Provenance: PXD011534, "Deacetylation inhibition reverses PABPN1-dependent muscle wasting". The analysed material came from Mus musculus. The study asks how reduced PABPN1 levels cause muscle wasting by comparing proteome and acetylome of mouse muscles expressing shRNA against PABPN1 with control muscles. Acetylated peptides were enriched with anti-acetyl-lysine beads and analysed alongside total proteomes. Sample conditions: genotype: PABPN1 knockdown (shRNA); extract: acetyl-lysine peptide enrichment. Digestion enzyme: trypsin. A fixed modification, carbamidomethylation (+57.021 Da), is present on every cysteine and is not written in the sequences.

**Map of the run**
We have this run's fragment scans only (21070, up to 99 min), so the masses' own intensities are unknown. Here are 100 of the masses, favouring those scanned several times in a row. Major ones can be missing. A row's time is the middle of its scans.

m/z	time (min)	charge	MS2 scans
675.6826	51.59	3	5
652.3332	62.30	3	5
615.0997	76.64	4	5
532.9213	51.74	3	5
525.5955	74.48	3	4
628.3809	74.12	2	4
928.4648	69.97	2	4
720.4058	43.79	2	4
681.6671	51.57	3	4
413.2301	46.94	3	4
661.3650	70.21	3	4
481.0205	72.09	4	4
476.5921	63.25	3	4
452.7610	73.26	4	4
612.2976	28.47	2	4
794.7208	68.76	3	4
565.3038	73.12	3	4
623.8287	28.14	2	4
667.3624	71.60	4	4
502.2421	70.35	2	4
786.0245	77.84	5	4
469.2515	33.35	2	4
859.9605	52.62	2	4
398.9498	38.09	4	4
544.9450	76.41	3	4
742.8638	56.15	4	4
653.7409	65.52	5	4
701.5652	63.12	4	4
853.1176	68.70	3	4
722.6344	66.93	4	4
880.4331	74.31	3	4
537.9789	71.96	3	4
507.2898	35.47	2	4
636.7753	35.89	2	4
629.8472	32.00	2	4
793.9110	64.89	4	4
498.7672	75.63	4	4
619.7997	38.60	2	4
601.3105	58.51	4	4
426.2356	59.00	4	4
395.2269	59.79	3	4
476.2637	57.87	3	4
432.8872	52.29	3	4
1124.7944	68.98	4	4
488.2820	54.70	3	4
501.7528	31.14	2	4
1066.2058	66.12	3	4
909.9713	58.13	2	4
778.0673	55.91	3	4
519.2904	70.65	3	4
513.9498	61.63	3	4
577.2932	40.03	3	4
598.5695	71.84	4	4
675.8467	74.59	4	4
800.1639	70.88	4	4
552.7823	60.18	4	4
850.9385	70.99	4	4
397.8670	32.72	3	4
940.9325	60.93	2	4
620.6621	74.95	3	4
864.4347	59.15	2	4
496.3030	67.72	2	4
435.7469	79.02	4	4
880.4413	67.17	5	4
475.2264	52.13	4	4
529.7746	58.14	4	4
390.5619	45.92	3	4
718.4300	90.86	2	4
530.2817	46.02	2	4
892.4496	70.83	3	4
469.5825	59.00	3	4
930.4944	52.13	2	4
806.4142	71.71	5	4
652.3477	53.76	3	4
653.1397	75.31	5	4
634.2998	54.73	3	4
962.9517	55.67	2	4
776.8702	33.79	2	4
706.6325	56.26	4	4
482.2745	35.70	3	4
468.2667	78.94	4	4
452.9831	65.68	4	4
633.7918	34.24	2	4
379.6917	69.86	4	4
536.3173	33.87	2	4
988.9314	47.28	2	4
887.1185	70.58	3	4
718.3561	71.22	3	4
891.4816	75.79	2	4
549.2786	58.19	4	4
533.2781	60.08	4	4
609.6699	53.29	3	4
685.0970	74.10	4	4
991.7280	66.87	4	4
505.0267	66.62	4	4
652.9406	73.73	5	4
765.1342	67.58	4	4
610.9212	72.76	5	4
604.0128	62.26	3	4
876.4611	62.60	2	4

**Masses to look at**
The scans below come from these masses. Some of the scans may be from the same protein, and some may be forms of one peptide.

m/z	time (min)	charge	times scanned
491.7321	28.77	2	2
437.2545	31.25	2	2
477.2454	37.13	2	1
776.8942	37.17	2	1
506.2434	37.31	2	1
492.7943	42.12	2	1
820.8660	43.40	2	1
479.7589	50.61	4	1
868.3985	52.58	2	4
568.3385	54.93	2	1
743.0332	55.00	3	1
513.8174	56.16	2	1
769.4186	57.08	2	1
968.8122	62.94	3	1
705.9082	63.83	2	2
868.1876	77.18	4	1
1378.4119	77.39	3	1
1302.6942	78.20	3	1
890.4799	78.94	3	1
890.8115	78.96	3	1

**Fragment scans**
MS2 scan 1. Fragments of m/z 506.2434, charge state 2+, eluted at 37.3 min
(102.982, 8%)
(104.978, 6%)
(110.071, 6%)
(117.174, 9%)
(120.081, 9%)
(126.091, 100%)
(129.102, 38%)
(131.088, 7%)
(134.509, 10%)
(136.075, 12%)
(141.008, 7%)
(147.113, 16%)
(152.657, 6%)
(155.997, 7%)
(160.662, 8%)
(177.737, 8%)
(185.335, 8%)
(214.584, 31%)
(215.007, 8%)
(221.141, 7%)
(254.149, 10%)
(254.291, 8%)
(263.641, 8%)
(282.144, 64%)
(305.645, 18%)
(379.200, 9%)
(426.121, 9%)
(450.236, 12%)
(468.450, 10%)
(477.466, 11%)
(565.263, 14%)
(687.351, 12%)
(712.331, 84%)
What each peak is:
147.113,y_1
379.200,y_3
450.236,y_4
565.263,y_5
712.331,y_6
129.102,y_1-H2O
282.144,b_2-H2O
120.081,immonium F
126.091,immonium K(ac)-NH3
Interpretation: EK(+42.01)FDATMK
Probability: 95%
Source protein: Carnitine O-palmitoyltransferase 2, mitochondrial (Cpt2, P52825)

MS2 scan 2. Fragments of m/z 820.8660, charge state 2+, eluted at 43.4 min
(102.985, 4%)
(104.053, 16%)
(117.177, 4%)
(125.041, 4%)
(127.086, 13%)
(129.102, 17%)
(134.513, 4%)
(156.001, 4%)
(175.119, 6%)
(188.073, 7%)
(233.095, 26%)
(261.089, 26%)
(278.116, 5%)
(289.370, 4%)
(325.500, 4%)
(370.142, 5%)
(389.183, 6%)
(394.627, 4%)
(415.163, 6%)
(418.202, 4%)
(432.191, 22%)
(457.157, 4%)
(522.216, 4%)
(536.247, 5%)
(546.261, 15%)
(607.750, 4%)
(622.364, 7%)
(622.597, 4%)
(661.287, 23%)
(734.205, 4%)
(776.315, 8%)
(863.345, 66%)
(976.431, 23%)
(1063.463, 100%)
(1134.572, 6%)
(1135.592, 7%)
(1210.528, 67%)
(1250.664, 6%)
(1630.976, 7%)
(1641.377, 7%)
What each peak is:
175.119,y_1
418.202,y_3
546.261,y_4
661.287,y_5
776.315,y_6
863.345,y_7
976.431,y_8
1063.463,y_9
1210.528,y_10
261.089,b_2
233.095,a_2
104.053,immonium M
Interpretation: MEK(+42.01)FSLSDDQNER
Probability: 99%
Source protein: Microtubule-associated protein (Map4, A0A0G2JFH2)

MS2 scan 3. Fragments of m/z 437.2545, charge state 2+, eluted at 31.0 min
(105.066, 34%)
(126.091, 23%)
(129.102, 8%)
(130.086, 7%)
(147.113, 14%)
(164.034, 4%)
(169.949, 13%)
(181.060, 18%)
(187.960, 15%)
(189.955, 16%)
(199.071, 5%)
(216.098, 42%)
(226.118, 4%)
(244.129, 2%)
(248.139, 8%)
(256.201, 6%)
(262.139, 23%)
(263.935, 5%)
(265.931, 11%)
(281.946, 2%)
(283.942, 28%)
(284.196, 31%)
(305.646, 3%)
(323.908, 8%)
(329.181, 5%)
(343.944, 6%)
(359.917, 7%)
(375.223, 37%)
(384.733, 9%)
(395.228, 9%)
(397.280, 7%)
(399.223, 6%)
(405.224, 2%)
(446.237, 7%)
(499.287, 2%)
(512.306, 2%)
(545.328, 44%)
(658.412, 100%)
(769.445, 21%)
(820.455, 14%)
What each peak is:
147.113,y_1
262.139,y_2
375.223,y_3
545.328,y_4
658.412,y_5
216.098,b_2
329.181,b_3
499.287,b_4
129.102,y_1-H2O
130.086,y_1-NH3
244.129,y_2-H2O
769.445,y_6-NH3
384.733,y_6-H2O^2+
199.071,b_2-NH3
256.201,int(LK(+42.01)-CO)
284.196,int(LK(+42.01))
397.280,int(LK(+42.01)I)
399.223,int(K(+42.01)ID)
512.306,int(LK(+42.01)ID)
126.091,immonium K(ac)-NH3
Interpretation: SQLK(+42.01)IDK
Probability: 99%
Source protein: Cytochrome b-c1 complex subunit 2, mitochondrial (Uqcrc2, Q9DB77)

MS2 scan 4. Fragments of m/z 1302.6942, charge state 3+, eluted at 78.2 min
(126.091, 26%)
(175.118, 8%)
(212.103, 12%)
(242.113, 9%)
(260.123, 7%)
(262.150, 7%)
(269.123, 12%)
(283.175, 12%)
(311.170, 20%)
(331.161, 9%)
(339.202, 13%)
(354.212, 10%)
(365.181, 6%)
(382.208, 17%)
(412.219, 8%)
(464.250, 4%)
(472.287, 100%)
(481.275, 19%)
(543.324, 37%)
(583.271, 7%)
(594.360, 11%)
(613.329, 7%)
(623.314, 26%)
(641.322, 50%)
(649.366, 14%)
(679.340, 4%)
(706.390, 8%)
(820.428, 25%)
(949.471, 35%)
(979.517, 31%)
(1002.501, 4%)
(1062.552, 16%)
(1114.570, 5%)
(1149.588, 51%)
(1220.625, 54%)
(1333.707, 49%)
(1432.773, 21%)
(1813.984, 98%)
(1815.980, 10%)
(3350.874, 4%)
What each peak is:
175.118,y_1
262.150,y_2
472.287,y_4
543.324,y_5
706.390,y_6
820.428,y_7
949.471,y_8
1062.552,y_9
1149.588,y_10
1220.625,y_11
1333.707,y_12
1432.773,y_13
1813.984,y_17
260.123,b_3
331.161,b_4
641.322,b_8
979.517,b_11
242.113,b_3-H2O
623.314,b_8-H2O
613.329,a_8
212.103,int(PN)
269.123,int(PNG)
311.170,int(PGGV)
339.202,int(PLQ)
382.208,int(LPNG)
481.275,int(PNGLV)
583.271,int(PQDLE)
594.360,int(PNGLVI)
679.340,int(PLQPQD)
126.091,immonium K(ac)-NH3
Interpretation: TSAAPGGVPLQPQDLEFTK(+42.01)LPNGLVIASLENYAPLSR
Probability: 90%
Source protein: Cytochrome b-c1 complex subunit 2, mitochondrial (Uqcrc2, Q9DB77)

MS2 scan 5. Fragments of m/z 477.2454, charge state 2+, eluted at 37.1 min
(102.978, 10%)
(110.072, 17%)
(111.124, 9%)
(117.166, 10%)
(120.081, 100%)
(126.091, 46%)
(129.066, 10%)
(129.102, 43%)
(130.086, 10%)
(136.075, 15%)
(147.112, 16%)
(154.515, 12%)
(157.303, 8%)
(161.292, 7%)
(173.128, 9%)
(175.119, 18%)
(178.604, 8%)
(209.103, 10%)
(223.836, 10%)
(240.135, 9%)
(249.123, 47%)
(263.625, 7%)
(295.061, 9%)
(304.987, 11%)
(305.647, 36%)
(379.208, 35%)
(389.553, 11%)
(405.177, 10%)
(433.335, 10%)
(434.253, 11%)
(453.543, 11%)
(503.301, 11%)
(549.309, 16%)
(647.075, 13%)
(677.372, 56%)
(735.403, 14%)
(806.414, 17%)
What each peak is:
175.119,y_1
379.208,y_3
549.309,y_4
677.372,y_5
806.414,y_6
405.177,b_3
249.123,a_2
120.081,immonium F
126.091,immonium K(ac)-NH3
Interpretation: FEQK(+42.01)GFR
Probability: 99%
Source protein: Nucleoside diphosphate kinase B (Nme2, Q01768) (or a close relative)

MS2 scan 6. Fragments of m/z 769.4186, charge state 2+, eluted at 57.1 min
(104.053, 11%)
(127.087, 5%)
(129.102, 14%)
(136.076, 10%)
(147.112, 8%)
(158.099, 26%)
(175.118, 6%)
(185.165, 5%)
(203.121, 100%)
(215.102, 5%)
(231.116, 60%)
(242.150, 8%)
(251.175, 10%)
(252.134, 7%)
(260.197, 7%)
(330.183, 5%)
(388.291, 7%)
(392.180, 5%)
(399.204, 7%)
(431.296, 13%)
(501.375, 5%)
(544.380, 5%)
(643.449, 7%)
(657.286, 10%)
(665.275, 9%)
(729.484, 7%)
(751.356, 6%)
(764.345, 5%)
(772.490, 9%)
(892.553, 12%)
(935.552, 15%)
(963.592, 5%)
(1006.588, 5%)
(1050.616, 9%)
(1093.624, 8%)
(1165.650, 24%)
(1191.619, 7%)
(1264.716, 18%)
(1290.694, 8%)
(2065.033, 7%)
What each peak is:
147.112,y_1
260.197,y_2
431.296,y_3
544.380,y_4
643.449,y_5
772.490,y_6
935.552,y_7
1006.588,y_8
1093.624,y_9
231.116,b_2
330.183,b_3
129.102,y_1-H2O
1191.619,y_10-NH3
1290.694,y_11-NH3
203.121,a_2
215.102,int(VD)
392.180,int(YEV)
104.053,immonium M
136.076,immonium Y
Interpretation: MVVDSAYEVIK(+43.01)LK
Probability: 90%
Source protein: L-lactate dehydrogenase B chain (Ldhb, P16125)

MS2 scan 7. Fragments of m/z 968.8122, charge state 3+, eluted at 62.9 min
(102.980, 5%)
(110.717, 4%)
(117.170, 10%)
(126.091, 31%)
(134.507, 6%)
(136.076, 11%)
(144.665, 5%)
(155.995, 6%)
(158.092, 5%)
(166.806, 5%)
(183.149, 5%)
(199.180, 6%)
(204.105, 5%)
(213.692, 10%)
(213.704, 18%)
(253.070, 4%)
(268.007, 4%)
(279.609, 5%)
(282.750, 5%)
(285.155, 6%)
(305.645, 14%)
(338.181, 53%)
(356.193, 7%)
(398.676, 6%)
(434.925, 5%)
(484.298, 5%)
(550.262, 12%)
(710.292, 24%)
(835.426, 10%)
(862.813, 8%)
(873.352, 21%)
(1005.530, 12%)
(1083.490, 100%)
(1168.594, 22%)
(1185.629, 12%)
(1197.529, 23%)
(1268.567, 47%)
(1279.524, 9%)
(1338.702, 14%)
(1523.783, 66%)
What each peak is:
338.181,y_2
550.262,y_4
710.292,y_5
873.352,y_6
1083.490,y_8
1197.529,y_9
1268.567,y_10
835.426,b_7
1005.530,b_9
1168.594,b_10
1338.702,b_11
1523.783,b_13
158.092,y_1-NH3
199.180,a_2
285.155,int(K(+42.01)N)
356.193,int(K(+42.01)NA)
126.091,immonium K(ac)-NH3
136.076,immonium Y
Interpretation: IIENLHDVAYK(+42.01)NALANPLYCPDYR
Probability: 99%
Source protein: Cytochrome b-c1 complex subunit 2, mitochondrial (Uqcrc2, Q9DB77)

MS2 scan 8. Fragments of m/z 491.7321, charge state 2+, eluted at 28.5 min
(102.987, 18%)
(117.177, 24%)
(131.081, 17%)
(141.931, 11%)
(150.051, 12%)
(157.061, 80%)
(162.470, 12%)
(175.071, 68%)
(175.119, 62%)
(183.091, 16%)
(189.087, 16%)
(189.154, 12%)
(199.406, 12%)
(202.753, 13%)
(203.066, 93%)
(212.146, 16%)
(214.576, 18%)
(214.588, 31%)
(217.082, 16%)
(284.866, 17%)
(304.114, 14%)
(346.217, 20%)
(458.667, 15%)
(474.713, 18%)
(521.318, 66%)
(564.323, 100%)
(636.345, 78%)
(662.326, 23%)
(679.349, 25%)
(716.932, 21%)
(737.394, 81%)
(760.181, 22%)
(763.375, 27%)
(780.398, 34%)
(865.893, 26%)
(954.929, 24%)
What each peak is:
175.119,y_1
346.217,y_2
564.323,y_4
679.349,y_5
780.398,y_6
203.066,b_2
304.114,b_3
662.326,y_5-NH3
763.375,y_6-NH3
175.071,a_2
189.087,int(DT-CO)
217.082,int(DT)
Interpretation: SDTDAFK(+43.01)R
Probability: 90%
Source protein: Carnitine O-palmitoyltransferase 2, mitochondrial (Cpt2, P52825)

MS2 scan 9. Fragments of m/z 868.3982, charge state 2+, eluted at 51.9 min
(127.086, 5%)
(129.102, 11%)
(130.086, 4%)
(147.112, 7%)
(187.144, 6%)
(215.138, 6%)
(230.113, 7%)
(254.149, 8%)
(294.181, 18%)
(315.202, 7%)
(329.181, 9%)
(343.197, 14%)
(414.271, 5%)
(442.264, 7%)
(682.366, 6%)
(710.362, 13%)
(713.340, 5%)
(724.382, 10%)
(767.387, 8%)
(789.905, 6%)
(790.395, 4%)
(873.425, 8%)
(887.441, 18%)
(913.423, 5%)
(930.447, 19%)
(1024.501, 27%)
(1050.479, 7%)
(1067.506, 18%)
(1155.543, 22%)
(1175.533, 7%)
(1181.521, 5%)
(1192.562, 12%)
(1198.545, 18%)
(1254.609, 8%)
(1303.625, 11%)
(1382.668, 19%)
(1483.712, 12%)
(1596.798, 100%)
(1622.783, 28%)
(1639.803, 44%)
What each peak is: none made
Interpretation: no reliable match

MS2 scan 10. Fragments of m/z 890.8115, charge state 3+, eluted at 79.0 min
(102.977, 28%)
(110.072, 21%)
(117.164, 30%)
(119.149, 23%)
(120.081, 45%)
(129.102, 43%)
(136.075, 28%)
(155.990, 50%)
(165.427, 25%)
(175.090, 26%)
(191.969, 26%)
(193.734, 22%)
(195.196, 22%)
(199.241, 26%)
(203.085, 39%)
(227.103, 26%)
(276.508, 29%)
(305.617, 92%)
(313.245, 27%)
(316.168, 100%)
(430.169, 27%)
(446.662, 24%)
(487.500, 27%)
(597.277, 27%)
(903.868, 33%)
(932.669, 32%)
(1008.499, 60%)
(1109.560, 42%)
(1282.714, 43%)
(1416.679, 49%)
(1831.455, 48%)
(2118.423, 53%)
What each peak is:
1008.499,y_8
203.085,b_2
316.168,b_3
175.090,a_2
110.072,immonium H
120.081,immonium F
Interpretation: MALVGLGVSHSVLK(+42.01)QVAEQFLNMR via the M+1 peak
Probability: 45%
Source protein: Cytochrome b-c1 complex subunit 2, mitochondrial (Uqcrc2, Q9DB77), if the peptide is right

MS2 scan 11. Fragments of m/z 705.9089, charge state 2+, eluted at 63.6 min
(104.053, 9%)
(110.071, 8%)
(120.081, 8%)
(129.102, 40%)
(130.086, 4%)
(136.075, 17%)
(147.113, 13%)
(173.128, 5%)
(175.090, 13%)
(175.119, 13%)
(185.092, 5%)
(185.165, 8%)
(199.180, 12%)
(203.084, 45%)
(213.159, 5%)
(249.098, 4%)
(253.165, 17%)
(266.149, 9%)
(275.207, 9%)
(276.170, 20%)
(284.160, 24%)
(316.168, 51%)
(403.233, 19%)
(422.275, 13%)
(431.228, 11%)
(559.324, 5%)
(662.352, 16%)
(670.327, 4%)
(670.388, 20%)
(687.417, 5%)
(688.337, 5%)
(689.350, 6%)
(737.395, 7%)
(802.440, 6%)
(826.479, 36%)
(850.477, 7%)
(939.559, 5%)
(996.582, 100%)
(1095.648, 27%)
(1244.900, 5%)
What each peak is:
147.113,y_1
670.388,y_6
826.479,y_8
939.559,y_9
996.582,y_10
1095.648,y_11
203.084,b_2
316.168,b_3
129.102,y_1-H2O
130.086,y_1-NH3
175.090,a_2
185.165,int(LV-CO)
213.159,int(LV)
104.053,immonium M
110.071,immonium H
Interpretation: MALVGLGVSHSVLK
Probability: 99%
Source protein: Cytochrome b-c1 complex subunit 2, mitochondrial (Uqcrc2, Q9DB77)

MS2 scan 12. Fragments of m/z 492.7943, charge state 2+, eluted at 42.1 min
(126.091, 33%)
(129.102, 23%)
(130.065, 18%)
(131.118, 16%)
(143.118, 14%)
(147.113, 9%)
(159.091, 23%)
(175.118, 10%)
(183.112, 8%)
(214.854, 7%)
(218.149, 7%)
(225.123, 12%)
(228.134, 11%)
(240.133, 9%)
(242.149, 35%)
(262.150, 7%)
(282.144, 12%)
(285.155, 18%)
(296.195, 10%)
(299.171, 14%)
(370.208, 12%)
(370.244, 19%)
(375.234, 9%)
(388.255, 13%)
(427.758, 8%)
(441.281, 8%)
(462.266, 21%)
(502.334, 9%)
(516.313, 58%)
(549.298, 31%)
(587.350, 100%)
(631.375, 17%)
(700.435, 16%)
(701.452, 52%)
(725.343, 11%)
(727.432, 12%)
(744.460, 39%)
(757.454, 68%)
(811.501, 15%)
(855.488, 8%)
What each peak is:
147.113,y_1
218.149,y_2
388.255,y_3
516.313,y_5
587.350,y_6
700.435,y_7
757.454,y_8
228.134,b_3
285.155,b_4
129.102,y_1-H2O
370.244,y_3-H2O
441.281,y_4-H2O
242.149,int(GLA)
299.171,int(GAK(+42.01))
370.208,int(AGAK(+42.01))
126.091,immonium K(ac)-NH3
143.118,immonium K(ac)
Interpretation: GGLGLAGAK(+42.01)AK
Probability: 99%
Source protein: Cytochrome b-c1 complex subunit 2, mitochondrial (Uqcrc2, Q9DB77)

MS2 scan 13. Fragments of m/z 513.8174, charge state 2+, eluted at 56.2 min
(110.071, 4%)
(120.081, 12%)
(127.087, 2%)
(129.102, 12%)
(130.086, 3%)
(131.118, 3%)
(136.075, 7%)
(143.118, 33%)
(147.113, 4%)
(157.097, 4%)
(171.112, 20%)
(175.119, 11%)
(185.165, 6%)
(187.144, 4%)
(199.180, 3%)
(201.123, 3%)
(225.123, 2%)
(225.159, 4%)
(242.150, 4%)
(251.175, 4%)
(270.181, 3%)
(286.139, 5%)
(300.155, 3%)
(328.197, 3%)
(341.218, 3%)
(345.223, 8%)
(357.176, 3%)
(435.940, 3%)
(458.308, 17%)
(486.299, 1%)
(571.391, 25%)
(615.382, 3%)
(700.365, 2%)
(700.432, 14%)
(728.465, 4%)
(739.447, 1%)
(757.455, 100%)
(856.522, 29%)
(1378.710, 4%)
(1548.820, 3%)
What each peak is:
175.119,y_1
345.223,y_2
458.308,y_3
571.391,y_4
700.432,y_5
757.455,y_6
856.522,y_7
171.112,b_2
270.181,b_3
328.197,y_2-NH3
739.447,y_6-H2O
143.118,a_2
129.102,int(VG-CO)
157.097,int(VG)
286.139,int(VGE)
300.155,int(GEI)
Interpretation: GLVGEIIK(+42.01)R
Probability: 99%
Source protein: Nucleoside diphosphate kinase B (Nme2, Q01768) (or a close relative)

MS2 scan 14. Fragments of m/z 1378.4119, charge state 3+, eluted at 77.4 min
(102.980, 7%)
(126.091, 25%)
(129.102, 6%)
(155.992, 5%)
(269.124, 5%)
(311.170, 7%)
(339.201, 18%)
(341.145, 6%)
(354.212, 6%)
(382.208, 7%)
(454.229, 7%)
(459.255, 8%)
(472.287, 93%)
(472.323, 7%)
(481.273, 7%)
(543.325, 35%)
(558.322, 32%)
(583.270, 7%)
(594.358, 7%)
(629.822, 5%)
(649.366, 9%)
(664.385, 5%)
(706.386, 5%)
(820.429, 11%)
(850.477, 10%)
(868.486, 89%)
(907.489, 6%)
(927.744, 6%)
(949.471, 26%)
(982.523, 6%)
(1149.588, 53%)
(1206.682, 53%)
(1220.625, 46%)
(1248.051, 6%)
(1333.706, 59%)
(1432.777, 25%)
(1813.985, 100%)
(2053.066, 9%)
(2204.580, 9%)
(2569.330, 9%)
Against scan 4, the neutral mass is about 227.15 Da heavier. Shared peaks include that scan's y_6, y_7, y_8, y_10, y_11, y_12, y_13 and y_17. Moved by the same mass: scan 4's b_4 to 558.322 (b_6 here), b_8 to 868.486 (b_10 here), b_11 to 1206.682 (b_13 here).
What each peak is:
472.287,y_4
543.325,y_5
706.386,y_6
820.429,y_7
949.471,y_8
1149.588,y_10
1220.625,y_11
1333.706,y_12
1432.777,y_13
1813.985,y_17
907.489,y_17^2+
558.322,b_6
868.486,b_10
1206.682,b_13
850.477,b_10-H2O
269.124,int(PNG)
311.170,int(PGGV)
339.201,int(PLQ)
341.145,int(PQD)
382.208,int(LPNG)
454.229,int(PQDL)
481.273,int(PNGLV)
583.270,int(PQDLE)
594.358,int(PNGLVI)
126.091,immonium K(ac)-NH3
Interpretation: VKTSAAPGGVPLQPQDLEFTK(+42.01)LPNGLVIASLENYAPLSR
Probability: 90%
Source protein: Cytochrome b-c1 complex subunit 2, mitochondrial (Uqcrc2, Q9DB77)

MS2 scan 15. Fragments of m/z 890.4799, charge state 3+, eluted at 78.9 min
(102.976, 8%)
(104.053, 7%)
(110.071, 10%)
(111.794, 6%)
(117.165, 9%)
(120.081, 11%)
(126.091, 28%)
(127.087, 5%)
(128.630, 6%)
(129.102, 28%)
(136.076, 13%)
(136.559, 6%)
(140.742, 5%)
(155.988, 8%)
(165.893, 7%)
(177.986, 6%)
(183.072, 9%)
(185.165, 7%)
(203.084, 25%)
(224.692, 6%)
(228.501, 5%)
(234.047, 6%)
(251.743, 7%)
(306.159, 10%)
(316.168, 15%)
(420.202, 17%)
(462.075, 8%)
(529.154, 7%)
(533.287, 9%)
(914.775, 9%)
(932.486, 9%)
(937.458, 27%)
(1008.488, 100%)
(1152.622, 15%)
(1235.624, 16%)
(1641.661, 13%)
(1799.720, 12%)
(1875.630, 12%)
What each peak is:
306.159,y_2
420.202,y_3
533.287,y_4
937.458,y_7
1008.488,y_8
1235.624,y_10
203.084,b_2
316.168,b_3
104.053,immonium M
110.071,immonium H
120.081,immonium F
126.091,immonium K(ac)-NH3
Interpretation: MALVGLGVSHSVLK(+42.01)QVAEQFLNMR
Probability: 90%
Source protein: Cytochrome b-c1 complex subunit 2, mitochondrial (Uqcrc2, Q9DB77)

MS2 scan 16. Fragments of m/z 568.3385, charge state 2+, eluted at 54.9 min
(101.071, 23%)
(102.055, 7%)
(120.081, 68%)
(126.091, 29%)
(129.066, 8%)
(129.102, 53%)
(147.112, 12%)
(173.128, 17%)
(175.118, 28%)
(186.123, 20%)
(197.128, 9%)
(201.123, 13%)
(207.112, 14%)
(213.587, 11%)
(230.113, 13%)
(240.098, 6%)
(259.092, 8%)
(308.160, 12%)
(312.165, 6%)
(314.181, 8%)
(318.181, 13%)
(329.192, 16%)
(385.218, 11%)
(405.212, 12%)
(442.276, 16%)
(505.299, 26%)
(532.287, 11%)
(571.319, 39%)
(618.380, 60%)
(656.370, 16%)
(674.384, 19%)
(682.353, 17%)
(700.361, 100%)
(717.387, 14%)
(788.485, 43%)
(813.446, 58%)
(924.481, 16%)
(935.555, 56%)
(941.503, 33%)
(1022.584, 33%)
What each peak is:
147.112,y_1
505.299,y_5
618.380,y_6
788.485,y_7
935.555,y_8
1022.584,y_9
201.123,b_2
129.102,y_1-H2O
173.128,a_2
405.212,int(SFK(+42.01))
120.081,immonium F
126.091,immonium K(ac)-NH3
Interpretation: LSFK(+42.01)LSSALK
Probability: 99%
Source protein: Carnitine O-palmitoyltransferase 2, mitochondrial (Cpt2, P52825)

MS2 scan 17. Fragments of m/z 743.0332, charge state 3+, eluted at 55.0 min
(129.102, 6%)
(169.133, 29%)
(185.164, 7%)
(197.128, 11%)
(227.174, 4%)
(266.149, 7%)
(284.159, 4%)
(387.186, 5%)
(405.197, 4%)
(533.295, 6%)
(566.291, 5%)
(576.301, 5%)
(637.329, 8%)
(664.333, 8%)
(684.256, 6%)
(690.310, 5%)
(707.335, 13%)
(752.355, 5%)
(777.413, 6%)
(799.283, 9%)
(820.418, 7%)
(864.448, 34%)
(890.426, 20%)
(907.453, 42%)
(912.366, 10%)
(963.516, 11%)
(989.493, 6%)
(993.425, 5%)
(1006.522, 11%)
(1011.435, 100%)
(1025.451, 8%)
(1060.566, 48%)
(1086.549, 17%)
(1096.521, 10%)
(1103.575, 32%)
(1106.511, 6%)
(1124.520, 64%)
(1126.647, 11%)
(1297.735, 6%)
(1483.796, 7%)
What each peak is:
405.197,y_3
576.301,y_4
707.335,y_5
820.418,y_6
907.453,y_7
1006.522,y_8
1103.575,y_9
566.291,b_5
637.329,b_6
752.355,b_7
1011.435,b_10
1124.520,b_11
129.102,y_1-H2O
387.186,y_3-H2O
690.310,y_5-NH3
890.426,y_7-NH3
989.493,y_8-NH3
1086.549,y_9-NH3
993.425,b_10-H2O
1106.511,b_11-H2O
185.164,a_2
1096.521,a_11
169.133,int(PV-CO)
197.128,int(PV)
266.149,int(PVS-H2O)
284.159,int(PVS)
Interpretation: VLDTHADSGDLPVSLMK(+43.01)EEK
Probability: 90%
Source protein: Microtubule-associated protein (Map4, A0A0G2JFH2)

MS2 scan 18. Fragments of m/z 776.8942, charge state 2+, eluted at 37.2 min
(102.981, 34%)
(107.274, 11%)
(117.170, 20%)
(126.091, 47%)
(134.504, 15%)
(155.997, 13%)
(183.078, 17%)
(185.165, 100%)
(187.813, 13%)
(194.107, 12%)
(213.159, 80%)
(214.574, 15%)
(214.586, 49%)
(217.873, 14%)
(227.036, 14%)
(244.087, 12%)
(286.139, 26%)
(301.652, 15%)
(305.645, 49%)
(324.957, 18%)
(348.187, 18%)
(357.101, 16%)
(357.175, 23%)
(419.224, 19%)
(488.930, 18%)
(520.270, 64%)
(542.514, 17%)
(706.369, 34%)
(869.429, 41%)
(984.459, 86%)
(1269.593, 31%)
What each peak is:
348.187,y_3
419.224,y_4
520.270,y_5
706.369,y_7
869.429,y_8
984.459,y_9
1269.593,y_11
213.159,b_2
185.165,a_2
286.139,int(DK(+42.01))
357.175,int(ADK(+42.01))
126.091,immonium K(ac)-NH3
Interpretation: IVADK(+42.01)DYSVTANSK
Probability: 99%
Source protein: L-lactate dehydrogenase B chain (Ldhb, P16125)

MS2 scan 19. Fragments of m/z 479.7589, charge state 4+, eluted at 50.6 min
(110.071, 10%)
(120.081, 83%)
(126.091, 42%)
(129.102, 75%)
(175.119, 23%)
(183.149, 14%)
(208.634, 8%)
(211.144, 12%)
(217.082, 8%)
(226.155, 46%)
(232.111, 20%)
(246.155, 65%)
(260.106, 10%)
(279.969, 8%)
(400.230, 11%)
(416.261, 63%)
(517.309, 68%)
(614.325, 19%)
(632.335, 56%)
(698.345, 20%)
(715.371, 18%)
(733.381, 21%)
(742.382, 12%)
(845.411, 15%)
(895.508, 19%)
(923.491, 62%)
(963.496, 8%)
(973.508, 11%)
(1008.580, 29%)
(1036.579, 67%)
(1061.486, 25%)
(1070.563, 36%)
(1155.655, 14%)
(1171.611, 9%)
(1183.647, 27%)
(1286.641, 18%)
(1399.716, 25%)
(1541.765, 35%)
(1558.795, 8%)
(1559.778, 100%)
What each peak is:
175.119,y_1
246.155,y_2
416.261,y_3
208.634,y_3^2+
517.309,y_4
632.335,y_5
733.381,y_6
211.144,b_2
923.491,b_8
1036.579,b_9
1183.647,b_10
1399.716,b_12
614.325,y_5-H2O
715.371,y_6-H2O
1559.778,y_13-H2O
183.149,a_2
1008.580,a_9
1155.655,a_10
217.082,int(TD)
226.155,int(PK)
698.345,int(PSRDEL)
120.081,immonium F
126.091,immonium K(ac)-NH3
Interpretation: IPKPSRDELFTDTK(+42.01)AR
Probability: 99%
Source protein: Carnitine O-palmitoyltransferase 2, mitochondrial (Cpt2, P52825)

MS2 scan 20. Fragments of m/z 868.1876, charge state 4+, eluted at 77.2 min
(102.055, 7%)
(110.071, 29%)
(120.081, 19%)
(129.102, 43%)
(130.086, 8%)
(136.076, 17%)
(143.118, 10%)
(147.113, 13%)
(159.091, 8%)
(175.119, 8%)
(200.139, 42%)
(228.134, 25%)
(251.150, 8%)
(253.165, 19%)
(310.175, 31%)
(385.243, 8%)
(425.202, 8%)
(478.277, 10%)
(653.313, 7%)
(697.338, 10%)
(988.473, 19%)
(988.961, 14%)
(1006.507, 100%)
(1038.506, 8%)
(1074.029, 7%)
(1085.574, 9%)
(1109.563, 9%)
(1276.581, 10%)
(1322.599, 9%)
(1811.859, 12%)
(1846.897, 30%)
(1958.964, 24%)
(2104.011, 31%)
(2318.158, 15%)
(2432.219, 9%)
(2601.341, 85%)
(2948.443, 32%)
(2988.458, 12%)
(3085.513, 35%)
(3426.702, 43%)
What each peak is:
147.113,y_1
310.175,y_2
425.202,y_3
1006.507,y_8
228.134,b_2
478.277,b_4
1846.897,b_17
129.102,y_1-H2O
130.086,y_1-NH3
200.139,a_2
251.150,int(IH)
697.338,int(PEELID)
102.055,immonium E
110.071,immonium H
120.081,immonium F
136.076,immonium Y
143.118,immonium K(ac)
159.091,immonium W
Interpretation: NIIHGSDSVESAEKEIHLWFK(+42.01)PEELIDYK via the M+1 peak
Probability: 55%
Next best: NIIHGSDSVESAEK(+42.01)EIHLWFKPEELIDYK via the M+1 peak, probability 35%
Too few site-determining ions to place the modification firmly.
Source protein: Nucleoside diphosphate kinase B (Nme2, Q01768)

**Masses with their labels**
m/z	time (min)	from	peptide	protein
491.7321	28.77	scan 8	SDTDAFK(+43.01)R	Cpt2
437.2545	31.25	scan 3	SQLK(+42.01)IDK	Uqcrc2
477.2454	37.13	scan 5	FEQK(+42.01)GFR	Nme2 (or a close relative)
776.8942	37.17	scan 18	IVADK(+42.01)DYSVTANSK	Ldhb
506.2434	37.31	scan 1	EK(+42.01)FDATMK	Cpt2
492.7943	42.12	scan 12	GGLGLAGAK(+42.01)AK	Uqcrc2
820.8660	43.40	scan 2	MEK(+42.01)FSLSDDQNER	Map4
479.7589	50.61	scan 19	IPKPSRDELFTDTK(+42.01)AR	Cpt2
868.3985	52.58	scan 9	no label	-
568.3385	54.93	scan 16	LSFK(+42.01)LSSALK	Cpt2
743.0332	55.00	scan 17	VLDTHADSGDLPVSLMK(+43.01)EEK	Map4
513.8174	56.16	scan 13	GLVGEIIK(+42.01)R	Nme2 (or a close relative)
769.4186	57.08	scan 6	MVVDSAYEVIK(+43.01)LK	Ldhb
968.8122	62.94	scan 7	IIENLHDVAYK(+42.01)NALANPLYCPDYR	Uqcrc2
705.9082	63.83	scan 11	MALVGLGVSHSVLK	Uqcrc2
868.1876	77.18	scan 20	NIIHGSDSVESAEKEIHLWFK(+42.01)PEELIDYK via the M+1 peak (site uncertain)	Nme2
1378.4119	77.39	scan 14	VKTSAAPGGVPLQPQDLEFTK(+42.01)LPNGLVIASLENYAPLSR	Uqcrc2
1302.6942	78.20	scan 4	TSAAPGGVPLQPQDLEFTK(+42.01)LPNGLVIASLENYAPLSR	Uqcrc2
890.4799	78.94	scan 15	MALVGLGVSHSVLK(+42.01)QVAEQFLNMR	Uqcrc2
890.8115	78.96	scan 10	MALVGLGVSHSVLK(+42.01)QVAEQFLNMR via the M+1 peak (only a guess)	Uqcrc2, if the peptide is right

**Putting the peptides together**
- Scans 1, 8, 16 and 19: 4 peptides of Carnitine O-palmitoyltransferase 2, mitochondrial (Cpt2, P52825). These scans cover residues 183-190, 226-241, 415-424 and 432-439 of its 658 residues.
- Scans 2 and 17: 2 peptides of Microtubule-associated protein (Map4, A0A0G2JFH2). These scans cover residues 909-928 and 947-959 of its 1441 residues.
- Scans 3, 4, 7, 11, 12, 14 and 15: 7 peptides of Cytochrome b-c1 complex subunit 2, mitochondrial (Uqcrc2, Q9DB77). These scans cover residues 22-60, 156-162, 173-196 and 218-252 of its 453 residues. Scan 10 may belong here too.
- Scans 5, 13 and 20: 3 peptides of Nucleoside diphosphate kinase B (Nme2, Q01768). These scans cover residues 19-34 and 115-143 of its 152 residues. 2 of the peptides could also come from a close relative.
- Scans 6 and 18: 2 peptides of L-lactate dehydrogenase B chain (Ldhb, P16125). These scans cover residues 78-91 and 234-246 of its 334 residues.